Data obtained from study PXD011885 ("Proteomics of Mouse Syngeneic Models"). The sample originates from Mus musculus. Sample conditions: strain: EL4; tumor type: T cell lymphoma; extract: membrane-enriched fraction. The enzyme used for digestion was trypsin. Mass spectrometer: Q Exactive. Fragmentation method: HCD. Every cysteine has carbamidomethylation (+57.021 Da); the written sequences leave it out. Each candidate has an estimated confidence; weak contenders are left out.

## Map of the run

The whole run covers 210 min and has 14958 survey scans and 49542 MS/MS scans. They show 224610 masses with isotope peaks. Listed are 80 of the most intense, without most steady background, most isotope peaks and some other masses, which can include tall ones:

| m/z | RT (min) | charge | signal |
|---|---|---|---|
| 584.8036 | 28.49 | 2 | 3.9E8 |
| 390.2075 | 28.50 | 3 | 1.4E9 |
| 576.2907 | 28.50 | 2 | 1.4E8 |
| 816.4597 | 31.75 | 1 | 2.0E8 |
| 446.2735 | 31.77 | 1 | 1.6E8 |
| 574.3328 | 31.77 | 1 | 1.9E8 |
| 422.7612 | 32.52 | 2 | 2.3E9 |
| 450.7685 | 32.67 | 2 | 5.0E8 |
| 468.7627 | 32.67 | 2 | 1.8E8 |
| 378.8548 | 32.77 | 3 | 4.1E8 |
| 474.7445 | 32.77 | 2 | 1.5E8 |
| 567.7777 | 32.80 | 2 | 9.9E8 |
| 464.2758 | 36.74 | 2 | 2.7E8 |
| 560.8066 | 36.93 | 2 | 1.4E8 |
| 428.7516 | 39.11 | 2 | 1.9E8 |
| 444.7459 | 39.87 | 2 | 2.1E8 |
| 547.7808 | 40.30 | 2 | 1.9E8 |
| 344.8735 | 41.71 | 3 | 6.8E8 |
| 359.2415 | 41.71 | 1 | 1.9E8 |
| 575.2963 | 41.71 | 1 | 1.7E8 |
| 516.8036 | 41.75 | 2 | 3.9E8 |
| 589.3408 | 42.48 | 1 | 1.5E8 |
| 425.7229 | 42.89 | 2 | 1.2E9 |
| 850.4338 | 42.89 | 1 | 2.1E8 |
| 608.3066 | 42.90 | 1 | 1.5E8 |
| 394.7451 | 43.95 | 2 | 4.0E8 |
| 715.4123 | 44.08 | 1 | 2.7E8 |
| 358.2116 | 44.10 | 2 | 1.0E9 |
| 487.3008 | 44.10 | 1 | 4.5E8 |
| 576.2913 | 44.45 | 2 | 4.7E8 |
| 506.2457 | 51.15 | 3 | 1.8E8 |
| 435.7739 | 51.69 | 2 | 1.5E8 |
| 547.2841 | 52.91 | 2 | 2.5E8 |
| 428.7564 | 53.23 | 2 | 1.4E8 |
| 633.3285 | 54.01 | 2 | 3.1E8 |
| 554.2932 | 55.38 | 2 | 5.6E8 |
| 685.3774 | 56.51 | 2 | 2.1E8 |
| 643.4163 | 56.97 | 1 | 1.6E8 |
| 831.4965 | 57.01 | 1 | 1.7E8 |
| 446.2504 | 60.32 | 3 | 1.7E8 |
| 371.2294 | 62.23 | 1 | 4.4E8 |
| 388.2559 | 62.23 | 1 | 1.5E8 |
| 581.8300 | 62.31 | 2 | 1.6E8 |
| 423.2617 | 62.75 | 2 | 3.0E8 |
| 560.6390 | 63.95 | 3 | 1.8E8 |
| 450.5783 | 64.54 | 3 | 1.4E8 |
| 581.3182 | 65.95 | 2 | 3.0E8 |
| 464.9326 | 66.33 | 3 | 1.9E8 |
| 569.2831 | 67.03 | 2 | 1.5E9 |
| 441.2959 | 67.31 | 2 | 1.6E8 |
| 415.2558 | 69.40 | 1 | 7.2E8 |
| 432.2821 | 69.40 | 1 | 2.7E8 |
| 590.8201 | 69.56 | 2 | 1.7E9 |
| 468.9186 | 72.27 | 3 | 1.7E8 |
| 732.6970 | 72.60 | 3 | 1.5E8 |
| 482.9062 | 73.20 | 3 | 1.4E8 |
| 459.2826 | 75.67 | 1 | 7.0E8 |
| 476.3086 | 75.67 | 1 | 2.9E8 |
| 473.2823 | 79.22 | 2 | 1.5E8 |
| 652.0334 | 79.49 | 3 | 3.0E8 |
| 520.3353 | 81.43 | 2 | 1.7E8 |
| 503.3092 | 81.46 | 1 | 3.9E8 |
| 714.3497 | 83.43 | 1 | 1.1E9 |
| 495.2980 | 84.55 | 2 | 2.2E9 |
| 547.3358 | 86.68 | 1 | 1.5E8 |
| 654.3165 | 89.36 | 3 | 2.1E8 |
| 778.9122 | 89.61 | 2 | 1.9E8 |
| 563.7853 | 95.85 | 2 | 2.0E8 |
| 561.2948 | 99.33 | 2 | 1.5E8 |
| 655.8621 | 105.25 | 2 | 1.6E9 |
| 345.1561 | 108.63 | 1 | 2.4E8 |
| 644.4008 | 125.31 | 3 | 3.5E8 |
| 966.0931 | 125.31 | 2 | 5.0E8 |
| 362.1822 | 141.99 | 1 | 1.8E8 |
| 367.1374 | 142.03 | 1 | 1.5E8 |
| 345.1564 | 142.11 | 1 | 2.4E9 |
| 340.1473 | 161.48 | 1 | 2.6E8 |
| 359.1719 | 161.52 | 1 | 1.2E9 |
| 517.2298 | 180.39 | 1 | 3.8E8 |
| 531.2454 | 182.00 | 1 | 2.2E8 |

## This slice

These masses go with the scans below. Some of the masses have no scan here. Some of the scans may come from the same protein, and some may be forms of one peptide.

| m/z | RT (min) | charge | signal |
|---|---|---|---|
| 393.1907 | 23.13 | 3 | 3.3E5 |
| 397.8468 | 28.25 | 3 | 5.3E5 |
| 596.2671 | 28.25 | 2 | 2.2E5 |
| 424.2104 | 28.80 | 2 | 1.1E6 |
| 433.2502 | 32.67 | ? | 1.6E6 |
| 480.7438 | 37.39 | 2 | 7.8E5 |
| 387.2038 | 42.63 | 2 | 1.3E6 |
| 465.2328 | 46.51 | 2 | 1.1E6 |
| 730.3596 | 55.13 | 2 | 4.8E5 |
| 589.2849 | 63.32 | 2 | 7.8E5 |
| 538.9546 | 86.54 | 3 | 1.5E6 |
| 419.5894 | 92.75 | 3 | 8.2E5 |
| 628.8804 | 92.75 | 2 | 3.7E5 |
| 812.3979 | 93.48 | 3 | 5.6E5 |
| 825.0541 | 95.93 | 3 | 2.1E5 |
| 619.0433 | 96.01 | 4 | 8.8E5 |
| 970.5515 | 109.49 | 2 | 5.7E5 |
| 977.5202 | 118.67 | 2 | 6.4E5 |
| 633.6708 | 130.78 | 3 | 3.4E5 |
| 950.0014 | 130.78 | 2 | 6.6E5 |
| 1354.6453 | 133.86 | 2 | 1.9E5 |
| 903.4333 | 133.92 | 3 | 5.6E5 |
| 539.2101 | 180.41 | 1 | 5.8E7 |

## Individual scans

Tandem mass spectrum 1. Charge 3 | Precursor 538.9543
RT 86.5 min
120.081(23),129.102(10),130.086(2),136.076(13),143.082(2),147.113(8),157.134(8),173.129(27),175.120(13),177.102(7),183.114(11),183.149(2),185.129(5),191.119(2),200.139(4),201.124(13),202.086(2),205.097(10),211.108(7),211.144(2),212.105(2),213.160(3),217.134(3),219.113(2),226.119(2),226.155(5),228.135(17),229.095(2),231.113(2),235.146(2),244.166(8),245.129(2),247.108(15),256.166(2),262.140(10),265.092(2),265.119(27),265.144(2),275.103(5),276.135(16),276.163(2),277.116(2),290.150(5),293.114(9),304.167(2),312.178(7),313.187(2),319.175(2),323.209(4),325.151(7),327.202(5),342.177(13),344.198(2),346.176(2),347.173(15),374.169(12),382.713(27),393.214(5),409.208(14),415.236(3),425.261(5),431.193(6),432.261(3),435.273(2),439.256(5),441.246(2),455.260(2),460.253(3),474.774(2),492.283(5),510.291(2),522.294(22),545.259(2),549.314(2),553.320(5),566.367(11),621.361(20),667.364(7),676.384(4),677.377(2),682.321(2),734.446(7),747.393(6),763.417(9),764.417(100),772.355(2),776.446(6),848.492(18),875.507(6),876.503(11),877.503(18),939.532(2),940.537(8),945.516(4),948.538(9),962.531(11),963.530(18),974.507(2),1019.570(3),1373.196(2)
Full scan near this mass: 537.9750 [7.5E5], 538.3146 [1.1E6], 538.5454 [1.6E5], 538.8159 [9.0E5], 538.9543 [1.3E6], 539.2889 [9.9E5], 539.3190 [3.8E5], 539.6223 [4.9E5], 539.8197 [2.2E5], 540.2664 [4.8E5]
Potential peptides:
#1 EYVGFAALPNQLHR - confident
Source protein: Septin-1 (Septin1, P42209)
Fragment ions:
imm. F: 120.08
imm. Y: 136.08
y1: 175.12
AAL internal: 256.17
a2: 265.12
b2-H2O: 275.10
GFA internal: 276.14
FAA internal: 290.15
b2: 293.11
VGF internal: 304.17
y2: 312.18
GFAA internal: 347.17
b3-H2O: 374.17
y6²⁺: 382.71
y3: 425.26
b4-H2O: 431.19
y7²⁺: 439.26
y8²⁺: 474.77
y9²⁺: 510.29
y4: 553.32
y5: 667.36
y6-NH3: 747.39
y6: 764.42
y7: 877.50
y8: 948.54
y9: 1019.57
Probably co-isolated: LNNLVLFDK [z=2] - y1 147.11, b2 228.14, y2 262.14, b3 342.18, y3 409.21, b4 455.26, y4 522.29, y5 621.36, y6 734.45, y7 848.49, y8 962.53

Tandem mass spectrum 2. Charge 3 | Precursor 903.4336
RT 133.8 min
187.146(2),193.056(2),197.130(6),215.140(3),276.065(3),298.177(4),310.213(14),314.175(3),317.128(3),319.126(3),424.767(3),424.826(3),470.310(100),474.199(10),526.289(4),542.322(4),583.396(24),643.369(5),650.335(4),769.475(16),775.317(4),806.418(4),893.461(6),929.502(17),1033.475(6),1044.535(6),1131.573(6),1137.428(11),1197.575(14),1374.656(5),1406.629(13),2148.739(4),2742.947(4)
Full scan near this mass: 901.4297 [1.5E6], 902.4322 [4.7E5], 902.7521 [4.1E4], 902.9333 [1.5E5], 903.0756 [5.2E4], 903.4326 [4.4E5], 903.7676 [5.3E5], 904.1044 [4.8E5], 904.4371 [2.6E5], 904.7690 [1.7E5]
Potential peptides:
#1 LTLVDTPGFGDSVDCSDCWLPVVR - fairly confident
Source protein: Septin-1 (Septin1, P42209)
Fragment ions:
a2: 187.15
b2-H2O: 197.13
b2: 215.14
DC internal: 276.07
b3-H2O: 310.21
y4: 470.31
PGFGD internal: 474.20
b5: 542.32
y5: 583.40
b6: 643.37
y6: 769.48
y7: 929.50
y18²⁺: 1033.48
y8: 1044.54
y9: 1131.57
y11: 1406.63

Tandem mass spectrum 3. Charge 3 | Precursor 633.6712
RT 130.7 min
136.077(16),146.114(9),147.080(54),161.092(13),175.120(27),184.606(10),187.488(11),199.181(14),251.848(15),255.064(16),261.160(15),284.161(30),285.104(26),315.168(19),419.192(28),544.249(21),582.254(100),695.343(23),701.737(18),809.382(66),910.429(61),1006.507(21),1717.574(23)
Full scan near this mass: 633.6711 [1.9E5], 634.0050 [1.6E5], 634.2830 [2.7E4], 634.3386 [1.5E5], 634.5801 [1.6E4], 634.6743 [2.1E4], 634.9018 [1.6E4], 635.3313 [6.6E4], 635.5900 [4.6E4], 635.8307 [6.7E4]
Potential peptides:
#1 STLINSLFLTNLYEDR - fairly confident
Source protein: Septin-1 (Septin1, P42209)
Fragment ions:
imm. Y: 136.08
a2: 161.09
y1: 175.12
LF internal: 261.16
b3-H2O: 284.16
INS internal: 315.17
y3: 419.19
y4: 582.25
y5: 695.34
y6: 809.38
y7: 910.43

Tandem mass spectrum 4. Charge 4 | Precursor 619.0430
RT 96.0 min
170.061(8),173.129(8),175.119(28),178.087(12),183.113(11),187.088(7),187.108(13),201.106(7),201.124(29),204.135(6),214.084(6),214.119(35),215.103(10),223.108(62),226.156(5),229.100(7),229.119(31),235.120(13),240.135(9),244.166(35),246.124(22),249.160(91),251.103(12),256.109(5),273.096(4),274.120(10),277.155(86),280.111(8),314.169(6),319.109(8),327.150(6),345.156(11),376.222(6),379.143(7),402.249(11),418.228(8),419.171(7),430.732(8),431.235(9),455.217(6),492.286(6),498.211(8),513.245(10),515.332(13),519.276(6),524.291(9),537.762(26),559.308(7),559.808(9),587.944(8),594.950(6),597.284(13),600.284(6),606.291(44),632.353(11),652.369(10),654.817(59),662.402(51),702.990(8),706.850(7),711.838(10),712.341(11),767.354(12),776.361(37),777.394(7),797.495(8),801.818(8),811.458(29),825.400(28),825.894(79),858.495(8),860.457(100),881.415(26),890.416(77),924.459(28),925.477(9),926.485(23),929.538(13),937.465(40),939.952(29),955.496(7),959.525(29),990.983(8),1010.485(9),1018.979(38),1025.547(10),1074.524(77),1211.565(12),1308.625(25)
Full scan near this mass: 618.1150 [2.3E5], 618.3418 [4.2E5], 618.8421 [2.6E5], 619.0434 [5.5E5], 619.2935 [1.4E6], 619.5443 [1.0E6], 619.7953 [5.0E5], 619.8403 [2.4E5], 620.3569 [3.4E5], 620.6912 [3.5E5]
Potential peptides:
#1 YSWGTVEVENPHHCDFLNLR - confident
Source protein: Septin-1 (Septin1, P42209)
Fragment ions:
TV-CO internal: 173.13
y1: 175.12
TV-H2O internal: 183.11
TV internal: 201.12
a2: 223.11
VE internal: 229.12
PH internal: 235.12
SW-CO internal: 246.12
b2: 251.10
SW-H2O internal: 256.11
SW internal: 274.12
WGT internal: 345.16
y3: 402.25
b3-H2O: 419.17
y4: 515.33
y8²⁺: 537.76
y9-H2O²⁺: 597.28
y9²⁺: 606.29
y10²⁺: 654.82
y5: 662.40
y11²⁺: 711.84
y11²⁺ M+1: 712.34
y12-H2O²⁺: 767.35
y12²⁺: 776.36
y13²⁺: 825.89
y14-H2O²⁺: 881.42
y14²⁺: 890.42
y7: 937.47
y15²⁺: 939.95
y17²⁺: 1018.98
y8: 1074.52
y9: 1211.57
y10: 1308.63

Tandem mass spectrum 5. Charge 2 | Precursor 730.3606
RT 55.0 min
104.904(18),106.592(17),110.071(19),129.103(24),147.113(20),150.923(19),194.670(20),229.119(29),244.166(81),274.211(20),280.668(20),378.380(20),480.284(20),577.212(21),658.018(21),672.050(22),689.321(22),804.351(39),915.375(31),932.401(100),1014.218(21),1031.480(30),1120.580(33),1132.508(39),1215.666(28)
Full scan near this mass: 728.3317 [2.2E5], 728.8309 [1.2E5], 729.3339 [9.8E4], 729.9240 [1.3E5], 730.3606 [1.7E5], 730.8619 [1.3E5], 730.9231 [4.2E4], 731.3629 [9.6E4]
Potential peptides:
#1 LDVTVQDQEEQR - confident
Source protein: Ethanolamine kinase 1 (Etnk1, Q9D4V0)
Fragment ions:
b2: 229.12
y5: 689.32
y6: 804.35
y7-NH3: 915.38
y7: 932.40
y8: 1031.48
y9: 1132.51

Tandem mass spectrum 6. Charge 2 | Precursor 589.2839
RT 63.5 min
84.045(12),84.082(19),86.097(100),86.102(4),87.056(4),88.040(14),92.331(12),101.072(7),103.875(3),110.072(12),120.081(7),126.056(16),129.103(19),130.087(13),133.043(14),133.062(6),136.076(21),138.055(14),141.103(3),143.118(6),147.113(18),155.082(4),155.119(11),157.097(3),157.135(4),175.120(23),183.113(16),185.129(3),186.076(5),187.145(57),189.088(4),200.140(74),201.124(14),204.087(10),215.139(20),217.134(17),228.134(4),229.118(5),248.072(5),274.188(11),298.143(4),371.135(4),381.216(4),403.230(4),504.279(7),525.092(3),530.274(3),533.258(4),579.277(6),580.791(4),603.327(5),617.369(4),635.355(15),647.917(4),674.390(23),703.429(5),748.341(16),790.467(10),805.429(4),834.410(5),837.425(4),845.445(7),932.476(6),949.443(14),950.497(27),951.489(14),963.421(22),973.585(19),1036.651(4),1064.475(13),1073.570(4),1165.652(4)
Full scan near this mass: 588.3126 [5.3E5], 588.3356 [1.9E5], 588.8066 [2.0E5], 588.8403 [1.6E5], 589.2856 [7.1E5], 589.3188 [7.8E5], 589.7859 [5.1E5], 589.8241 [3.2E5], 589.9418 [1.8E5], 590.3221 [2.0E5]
Potential peptides:
#1 LDDCGLTEVR - confident
Source protein: Ribonuclease inhibitor (Rnh1, Q91VI7)
Fragment ions:
imm. E-H2O: 84.05
imm. L/I: 86.10
imm. D: 88.04
imm. C(cam): 133.04
y1: 175.12
a2: 201.12
b2: 229.12
y2: 274.19
y3: 403.23
y4: 504.28
y5: 617.37
y6: 674.39
y7: 834.41
y8: 949.44
y9: 1064.48

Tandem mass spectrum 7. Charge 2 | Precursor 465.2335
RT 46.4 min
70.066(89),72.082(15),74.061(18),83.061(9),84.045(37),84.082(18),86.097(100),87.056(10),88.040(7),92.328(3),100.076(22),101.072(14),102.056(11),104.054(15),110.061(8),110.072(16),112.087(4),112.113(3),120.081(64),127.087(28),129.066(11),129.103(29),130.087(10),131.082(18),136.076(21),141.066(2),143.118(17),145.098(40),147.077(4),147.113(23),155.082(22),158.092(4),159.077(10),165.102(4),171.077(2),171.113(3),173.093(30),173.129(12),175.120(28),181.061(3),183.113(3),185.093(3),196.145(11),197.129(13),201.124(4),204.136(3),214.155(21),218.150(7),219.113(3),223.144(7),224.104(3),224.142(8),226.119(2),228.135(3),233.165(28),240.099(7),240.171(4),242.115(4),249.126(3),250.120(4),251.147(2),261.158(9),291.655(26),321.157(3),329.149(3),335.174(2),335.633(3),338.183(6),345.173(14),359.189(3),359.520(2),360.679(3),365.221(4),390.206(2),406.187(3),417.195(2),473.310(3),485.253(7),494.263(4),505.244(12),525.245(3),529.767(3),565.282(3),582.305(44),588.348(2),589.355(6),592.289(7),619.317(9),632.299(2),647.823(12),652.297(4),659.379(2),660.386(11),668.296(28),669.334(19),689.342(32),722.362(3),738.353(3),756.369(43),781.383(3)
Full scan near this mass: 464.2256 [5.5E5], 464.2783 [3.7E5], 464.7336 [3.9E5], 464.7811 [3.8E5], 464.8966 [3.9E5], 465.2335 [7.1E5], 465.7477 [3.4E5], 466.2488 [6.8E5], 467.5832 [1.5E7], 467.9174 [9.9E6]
Potential peptides: unassigned

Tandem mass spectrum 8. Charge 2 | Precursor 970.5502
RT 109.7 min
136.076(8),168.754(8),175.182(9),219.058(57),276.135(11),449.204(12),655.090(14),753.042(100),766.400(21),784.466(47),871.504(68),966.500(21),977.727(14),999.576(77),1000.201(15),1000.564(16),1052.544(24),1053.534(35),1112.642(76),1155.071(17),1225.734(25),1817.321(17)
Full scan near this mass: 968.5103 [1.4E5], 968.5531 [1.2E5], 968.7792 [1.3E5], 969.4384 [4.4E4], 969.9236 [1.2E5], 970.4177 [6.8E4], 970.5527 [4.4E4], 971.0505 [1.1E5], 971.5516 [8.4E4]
Potential peptides:
#1 ELTGSNLLLQSPGVLTAAR - fairly confident
Source protein: Protein EVI2A (Evi2a, P20934)
Fragment ions:
y8: 784.47
y9: 871.50
y10: 999.58
b10-NH3: 1052.54
y11: 1112.64
y12: 1225.73

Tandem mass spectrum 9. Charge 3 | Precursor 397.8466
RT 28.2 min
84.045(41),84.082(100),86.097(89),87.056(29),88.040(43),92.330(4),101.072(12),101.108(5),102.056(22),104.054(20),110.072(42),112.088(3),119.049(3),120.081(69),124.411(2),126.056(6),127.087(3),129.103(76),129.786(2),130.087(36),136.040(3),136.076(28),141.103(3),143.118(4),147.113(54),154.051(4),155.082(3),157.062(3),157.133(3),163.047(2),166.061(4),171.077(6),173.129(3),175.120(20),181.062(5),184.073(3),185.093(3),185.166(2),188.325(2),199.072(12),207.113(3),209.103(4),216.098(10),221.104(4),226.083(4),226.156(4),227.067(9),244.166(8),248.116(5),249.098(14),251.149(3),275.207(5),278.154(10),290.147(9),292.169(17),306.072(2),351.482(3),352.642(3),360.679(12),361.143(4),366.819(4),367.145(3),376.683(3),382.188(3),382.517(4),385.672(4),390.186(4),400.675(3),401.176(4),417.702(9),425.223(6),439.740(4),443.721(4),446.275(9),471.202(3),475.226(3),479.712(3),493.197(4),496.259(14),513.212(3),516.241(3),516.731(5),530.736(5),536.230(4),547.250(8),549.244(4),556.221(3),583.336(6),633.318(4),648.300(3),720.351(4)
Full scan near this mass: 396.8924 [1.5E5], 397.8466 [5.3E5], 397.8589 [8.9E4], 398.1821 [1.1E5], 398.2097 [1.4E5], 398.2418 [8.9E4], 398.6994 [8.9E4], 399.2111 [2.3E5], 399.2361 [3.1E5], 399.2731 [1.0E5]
Potential peptides:
#1 NENNSHAFMK - confident
Source protein: Sister chromatid cohesion protein PDS5 homolog A (Pds5a, Q6A026)
Fragment ions:
imm. E-H2O: 84.05
imm. K-NH3: 84.08
a1: 87.06
imm. K: 101.11
imm. E: 102.06
imm. M: 104.05
imm. H: 110.07
imm. F: 120.08
y1-H2O: 129.10
y1-NH3: 130.09
y1: 147.11
a2: 216.10
b2-H2O: 226.08
b2-NH3: 227.07
y2: 278.15
y6²⁺: 360.68
y7²⁺: 417.70
y3: 425.22
y4: 496.26
y9-NH3²⁺: 530.74
y5: 633.32
y6: 720.35

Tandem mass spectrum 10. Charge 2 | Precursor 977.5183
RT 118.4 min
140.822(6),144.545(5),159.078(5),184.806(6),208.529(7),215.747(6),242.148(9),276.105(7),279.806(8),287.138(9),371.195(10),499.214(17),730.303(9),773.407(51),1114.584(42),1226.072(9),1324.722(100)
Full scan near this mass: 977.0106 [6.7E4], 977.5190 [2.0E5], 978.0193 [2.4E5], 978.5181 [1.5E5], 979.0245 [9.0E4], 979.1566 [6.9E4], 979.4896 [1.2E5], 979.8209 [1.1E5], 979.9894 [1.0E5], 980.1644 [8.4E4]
Potential peptides:
#1 QSATEIPLPMLPLADTEK - tentative
Source protein: Septin-1 (Septin1, P42209), if the peptide is right
Fragment ions:
b3: 287.14
b5-H2O: 499.21
y7: 773.41
y10: 1114.58
y12: 1324.72

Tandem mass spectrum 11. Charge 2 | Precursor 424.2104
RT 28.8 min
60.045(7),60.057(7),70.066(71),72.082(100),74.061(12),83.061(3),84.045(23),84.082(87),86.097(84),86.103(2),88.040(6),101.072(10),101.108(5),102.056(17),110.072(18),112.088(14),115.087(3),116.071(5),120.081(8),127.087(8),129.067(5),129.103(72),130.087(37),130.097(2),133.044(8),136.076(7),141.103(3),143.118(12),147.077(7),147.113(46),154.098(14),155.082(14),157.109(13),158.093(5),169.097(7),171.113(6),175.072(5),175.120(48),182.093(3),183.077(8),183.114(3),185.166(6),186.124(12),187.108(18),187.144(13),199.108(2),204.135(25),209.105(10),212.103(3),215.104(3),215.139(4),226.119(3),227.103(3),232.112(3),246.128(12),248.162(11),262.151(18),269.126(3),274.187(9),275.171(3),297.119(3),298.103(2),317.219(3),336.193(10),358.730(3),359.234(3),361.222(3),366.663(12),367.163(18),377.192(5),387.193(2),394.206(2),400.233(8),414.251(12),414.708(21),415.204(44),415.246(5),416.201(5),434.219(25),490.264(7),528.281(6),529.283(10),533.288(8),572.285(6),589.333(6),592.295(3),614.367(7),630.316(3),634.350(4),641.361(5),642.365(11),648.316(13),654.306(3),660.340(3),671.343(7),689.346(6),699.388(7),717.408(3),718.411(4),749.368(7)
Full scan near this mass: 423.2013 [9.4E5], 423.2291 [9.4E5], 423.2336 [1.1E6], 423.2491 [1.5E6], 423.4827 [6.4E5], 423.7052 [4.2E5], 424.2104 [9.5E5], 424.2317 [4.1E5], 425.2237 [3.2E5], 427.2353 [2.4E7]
Potential peptides:
#1 QADVCVR - confident
Source protein: Sister chromatid cohesion protein PDS5 homolog A (Pds5a, Q6A026)
Fragment ions:
imm. V: 72.08
imm. Q-NH3: 84.05
imm. D: 88.04
a1: 101.07
imm. R-NH3: 112.09
imm. C(cam): 133.04
y1-H2O: 157.11
y1-NH3: 158.09
y1: 175.12
b2-H2O: 182.09
b2-NH3: 183.08
y2: 274.19
b3-H2O: 297.12
b3-NH3: 298.10
precursor-H2O²⁺: 415.20
y3: 434.22
y4: 533.29
y5: 648.32

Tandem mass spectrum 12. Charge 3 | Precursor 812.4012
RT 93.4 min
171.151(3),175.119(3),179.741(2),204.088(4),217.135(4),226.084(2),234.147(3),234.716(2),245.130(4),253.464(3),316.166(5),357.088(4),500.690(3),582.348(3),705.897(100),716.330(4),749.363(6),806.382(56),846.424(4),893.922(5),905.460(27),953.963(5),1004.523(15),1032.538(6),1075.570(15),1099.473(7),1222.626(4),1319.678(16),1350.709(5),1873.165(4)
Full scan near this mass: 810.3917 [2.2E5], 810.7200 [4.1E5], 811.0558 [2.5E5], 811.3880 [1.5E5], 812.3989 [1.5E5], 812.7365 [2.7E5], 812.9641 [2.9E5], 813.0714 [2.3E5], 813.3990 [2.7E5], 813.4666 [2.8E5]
Potential peptides:
#1 QNEEMKENIPFAVVGSCEVVR - fairly confident
Source protein: Septin-1 (Septin1, P42209)
Fragment ions:
y1: 175.12
PF-CO internal: 217.14
b2-NH3: 226.08
PF internal: 245.13
PFA internal: 316.17
b12²⁺: 716.33
y6: 749.36
y7: 806.38
y8: 905.46
y9: 1004.52
y10: 1075.57
b9-NH3: 1099.47
y11: 1222.63
y12: 1319.68

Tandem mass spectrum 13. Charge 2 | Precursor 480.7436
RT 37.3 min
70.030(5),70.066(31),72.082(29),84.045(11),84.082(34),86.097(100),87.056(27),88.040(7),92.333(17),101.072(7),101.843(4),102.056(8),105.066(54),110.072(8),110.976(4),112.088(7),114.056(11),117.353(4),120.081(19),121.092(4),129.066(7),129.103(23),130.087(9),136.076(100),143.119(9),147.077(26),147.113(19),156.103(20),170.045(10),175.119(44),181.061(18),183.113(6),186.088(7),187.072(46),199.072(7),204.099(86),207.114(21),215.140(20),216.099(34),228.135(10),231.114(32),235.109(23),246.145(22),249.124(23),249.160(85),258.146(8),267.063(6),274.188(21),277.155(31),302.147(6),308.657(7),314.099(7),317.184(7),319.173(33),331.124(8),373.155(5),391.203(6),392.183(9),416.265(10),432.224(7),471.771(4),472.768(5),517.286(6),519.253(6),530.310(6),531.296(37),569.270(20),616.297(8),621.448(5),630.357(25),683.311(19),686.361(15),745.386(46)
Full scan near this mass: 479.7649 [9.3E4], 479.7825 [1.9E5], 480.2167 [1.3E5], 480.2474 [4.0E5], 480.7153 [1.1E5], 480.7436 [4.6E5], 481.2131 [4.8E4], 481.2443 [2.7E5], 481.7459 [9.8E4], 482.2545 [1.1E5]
Potential peptides:
#1 SQDVDQLR - confident
Source protein: Sister chromatid cohesion protein PDS5 homolog A (Pds5a, Q6A026)
Fragment ions:
imm. V: 72.08
imm. Q-NH3: 84.05
imm. L/I: 86.10
imm. D: 88.04
imm. Q: 101.07
imm. R-NH3: 112.09
y1: 175.12
b2-NH3: 199.07
b2: 216.10
b3-NH3: 314.10
b3: 331.12
y3: 416.27
y4: 531.30
y5: 630.36
y6: 745.39

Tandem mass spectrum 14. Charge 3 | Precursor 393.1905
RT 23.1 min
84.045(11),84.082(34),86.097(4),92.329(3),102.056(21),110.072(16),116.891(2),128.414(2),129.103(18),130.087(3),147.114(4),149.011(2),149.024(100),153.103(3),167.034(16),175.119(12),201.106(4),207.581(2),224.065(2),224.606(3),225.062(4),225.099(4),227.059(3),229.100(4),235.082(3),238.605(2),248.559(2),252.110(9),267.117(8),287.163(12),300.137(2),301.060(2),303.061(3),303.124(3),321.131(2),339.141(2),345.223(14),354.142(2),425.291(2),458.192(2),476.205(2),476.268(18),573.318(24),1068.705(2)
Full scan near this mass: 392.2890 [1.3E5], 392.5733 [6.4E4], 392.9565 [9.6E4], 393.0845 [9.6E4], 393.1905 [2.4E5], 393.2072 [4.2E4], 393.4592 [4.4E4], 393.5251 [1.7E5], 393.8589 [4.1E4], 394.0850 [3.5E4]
Potential peptides:
#1 NHSHEPMAVR - confident
Source protein: Kinetochore-associated protein 1 (Kntc1, Q8C3Y4)
Fragment ions:
imm. E-H2O: 84.05
imm. E: 102.06
imm. H: 110.07
y1: 175.12
b2-NH3: 235.08
b4²⁺: 238.61
b2: 252.11
y5²⁺: 287.16
PMA internal: 300.14
b5²⁺: 303.12
b3-H2O: 321.13
b3: 339.14
y3: 345.22
SHE internal: 354.14
b4-H2O: 458.19
b4: 476.21
y4: 476.27
y5: 573.32

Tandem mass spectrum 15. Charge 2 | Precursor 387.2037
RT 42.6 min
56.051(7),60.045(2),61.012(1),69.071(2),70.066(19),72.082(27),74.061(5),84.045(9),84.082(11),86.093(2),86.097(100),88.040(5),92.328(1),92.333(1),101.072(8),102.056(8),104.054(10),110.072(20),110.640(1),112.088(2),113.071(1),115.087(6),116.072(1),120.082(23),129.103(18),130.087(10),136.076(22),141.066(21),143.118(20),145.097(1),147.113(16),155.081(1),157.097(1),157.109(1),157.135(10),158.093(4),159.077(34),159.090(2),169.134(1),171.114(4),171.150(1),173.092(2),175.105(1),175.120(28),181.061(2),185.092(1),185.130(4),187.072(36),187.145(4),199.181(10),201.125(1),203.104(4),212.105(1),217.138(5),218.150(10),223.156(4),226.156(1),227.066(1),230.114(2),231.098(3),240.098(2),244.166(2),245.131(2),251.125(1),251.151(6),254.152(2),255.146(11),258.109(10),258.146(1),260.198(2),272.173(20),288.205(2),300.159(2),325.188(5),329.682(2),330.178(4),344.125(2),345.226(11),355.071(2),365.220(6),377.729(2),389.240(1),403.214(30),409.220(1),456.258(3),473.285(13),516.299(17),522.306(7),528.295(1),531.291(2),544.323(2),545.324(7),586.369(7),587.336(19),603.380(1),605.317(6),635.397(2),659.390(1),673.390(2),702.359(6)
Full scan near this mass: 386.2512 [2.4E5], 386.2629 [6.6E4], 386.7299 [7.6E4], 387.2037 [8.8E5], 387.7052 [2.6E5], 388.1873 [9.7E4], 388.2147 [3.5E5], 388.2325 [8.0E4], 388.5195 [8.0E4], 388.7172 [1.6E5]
Potential peptides:
#1 ADALMPR - confident
Source protein: Septin-1 (Septin1, P42209)
Fragment ions:
imm. P: 70.07
imm. L/I: 86.10
imm. D: 88.04
imm. M: 104.05
imm. R-NH3: 112.09
y1-H2O: 157.11
AL-CO internal: 157.14
y1-NH3: 158.09
a2: 159.08
y1: 175.12
AL internal: 185.13
b2: 187.07
LM-CO internal: 217.14
a3: 230.11
b3-H2O: 240.10
LM internal: 245.13
y2-NH3: 255.15
b3: 258.11
y2: 272.17
y3: 403.21
y4: 516.30
y5: 587.34
y6: 702.36
Probably co-isolated: DALQAVR [z=2] - b3 300.16, y3 345.23, y4 473.29, y5 586.37

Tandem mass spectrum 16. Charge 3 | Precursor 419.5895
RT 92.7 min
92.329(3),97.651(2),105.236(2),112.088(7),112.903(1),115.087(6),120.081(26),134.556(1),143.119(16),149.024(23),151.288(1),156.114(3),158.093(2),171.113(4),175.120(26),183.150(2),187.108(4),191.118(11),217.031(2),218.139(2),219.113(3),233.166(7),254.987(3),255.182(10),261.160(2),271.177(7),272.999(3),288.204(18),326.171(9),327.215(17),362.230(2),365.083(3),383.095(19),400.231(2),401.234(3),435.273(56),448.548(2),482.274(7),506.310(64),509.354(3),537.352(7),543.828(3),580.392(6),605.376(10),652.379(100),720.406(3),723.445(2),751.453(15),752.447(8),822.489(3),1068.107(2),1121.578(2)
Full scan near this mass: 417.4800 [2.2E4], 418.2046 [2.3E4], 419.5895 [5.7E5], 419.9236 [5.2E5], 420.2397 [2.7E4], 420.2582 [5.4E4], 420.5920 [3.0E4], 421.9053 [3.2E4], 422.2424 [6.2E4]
Potential peptides:
#1 GLRPLDVAFLR - confident
Source protein: Septin-1 (Septin1, P42209)
Fragment ions:
imm. R-NH3: 112.09
imm. F: 120.08
a2: 143.12
y1-NH3: 158.09
b2: 171.11
y1: 175.12
AF-CO internal: 191.12
y3²⁺: 218.14
AF internal: 219.11
FL-CO internal: 233.17
FL internal: 261.16
y2-NH3: 271.18
y2: 288.20
PLD internal: 326.17
b3: 327.22
y3: 435.27
RPLD internal: 482.27
y4: 506.31
a5: 509.35
b5: 537.35
y9²⁺: 543.83
y5: 605.38
b6: 652.38
y6: 720.41
b7: 751.45
b8: 822.49

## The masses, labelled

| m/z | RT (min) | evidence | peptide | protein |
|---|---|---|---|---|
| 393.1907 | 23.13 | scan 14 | NHSHEPMAVR | Kntc1 |
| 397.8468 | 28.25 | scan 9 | NENNSHAFMK | Pds5a |
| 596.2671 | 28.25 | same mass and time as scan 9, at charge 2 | NENNSHAFMK | Pds5a |
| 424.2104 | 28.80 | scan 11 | QADVCVR | Pds5a |
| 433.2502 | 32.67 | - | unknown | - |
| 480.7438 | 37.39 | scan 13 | SQDVDQLR | Pds5a |
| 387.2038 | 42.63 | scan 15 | ADALMPR | Septin1 |
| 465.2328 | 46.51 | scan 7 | unknown | - |
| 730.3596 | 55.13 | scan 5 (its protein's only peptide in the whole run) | LDVTVQDQEEQR | Etnk1 (rests on one peptide) |
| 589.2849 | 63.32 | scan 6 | LDDCGLTEVR | Rnh1 |
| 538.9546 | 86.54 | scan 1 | EYVGFAALPNQLHR | Septin1 |
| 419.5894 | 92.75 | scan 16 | GLRPLDVAFLR | Septin1 |
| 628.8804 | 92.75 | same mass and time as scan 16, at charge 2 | GLRPLDVAFLR | Septin1 |
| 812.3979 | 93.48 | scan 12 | QNEEMKENIPFAVVGSCEVVR | Septin1 |
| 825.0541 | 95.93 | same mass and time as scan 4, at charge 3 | YSWGTVEVENPHHCDFLNLR | Septin1 |
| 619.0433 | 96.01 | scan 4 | YSWGTVEVENPHHCDFLNLR | Septin1 |
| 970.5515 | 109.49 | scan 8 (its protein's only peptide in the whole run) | ELTGSNLLLQSPGVLTAAR | Evi2a (rests on one peptide) |
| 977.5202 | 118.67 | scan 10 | QSATEIPLPMLPLADTEK (uncertain) | Septin1, if the peptide is right |
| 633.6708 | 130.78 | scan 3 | STLINSLFLTNLYEDR | Septin1 |
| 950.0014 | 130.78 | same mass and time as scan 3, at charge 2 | STLINSLFLTNLYEDR | Septin1 |
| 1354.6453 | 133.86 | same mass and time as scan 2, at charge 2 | LTLVDTPGFGDSVDCSDCWLPVVR | Septin1 |
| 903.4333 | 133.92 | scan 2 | LTLVDTPGFGDSVDCSDCWLPVVR | Septin1 |
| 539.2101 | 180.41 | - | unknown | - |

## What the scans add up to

- Scans 1, 2, 3, 4, 12, 15 and 16: 7 peptides of Septin-1 (Septin1, P42209). These scans cover residues 4-17, 39-54, 85-108, 147-157, 172-178, 215-235 and 246-265 of its 366 residues. Scan 10 may belong here too.
- Scans 9, 11 and 13: 3 peptides of Sister chromatid cohesion protein PDS5 homolog A (Pds5a, Q6A026). These scans cover residues 584-590, 1017-1024 and 1041-1050 of its 1332 residues.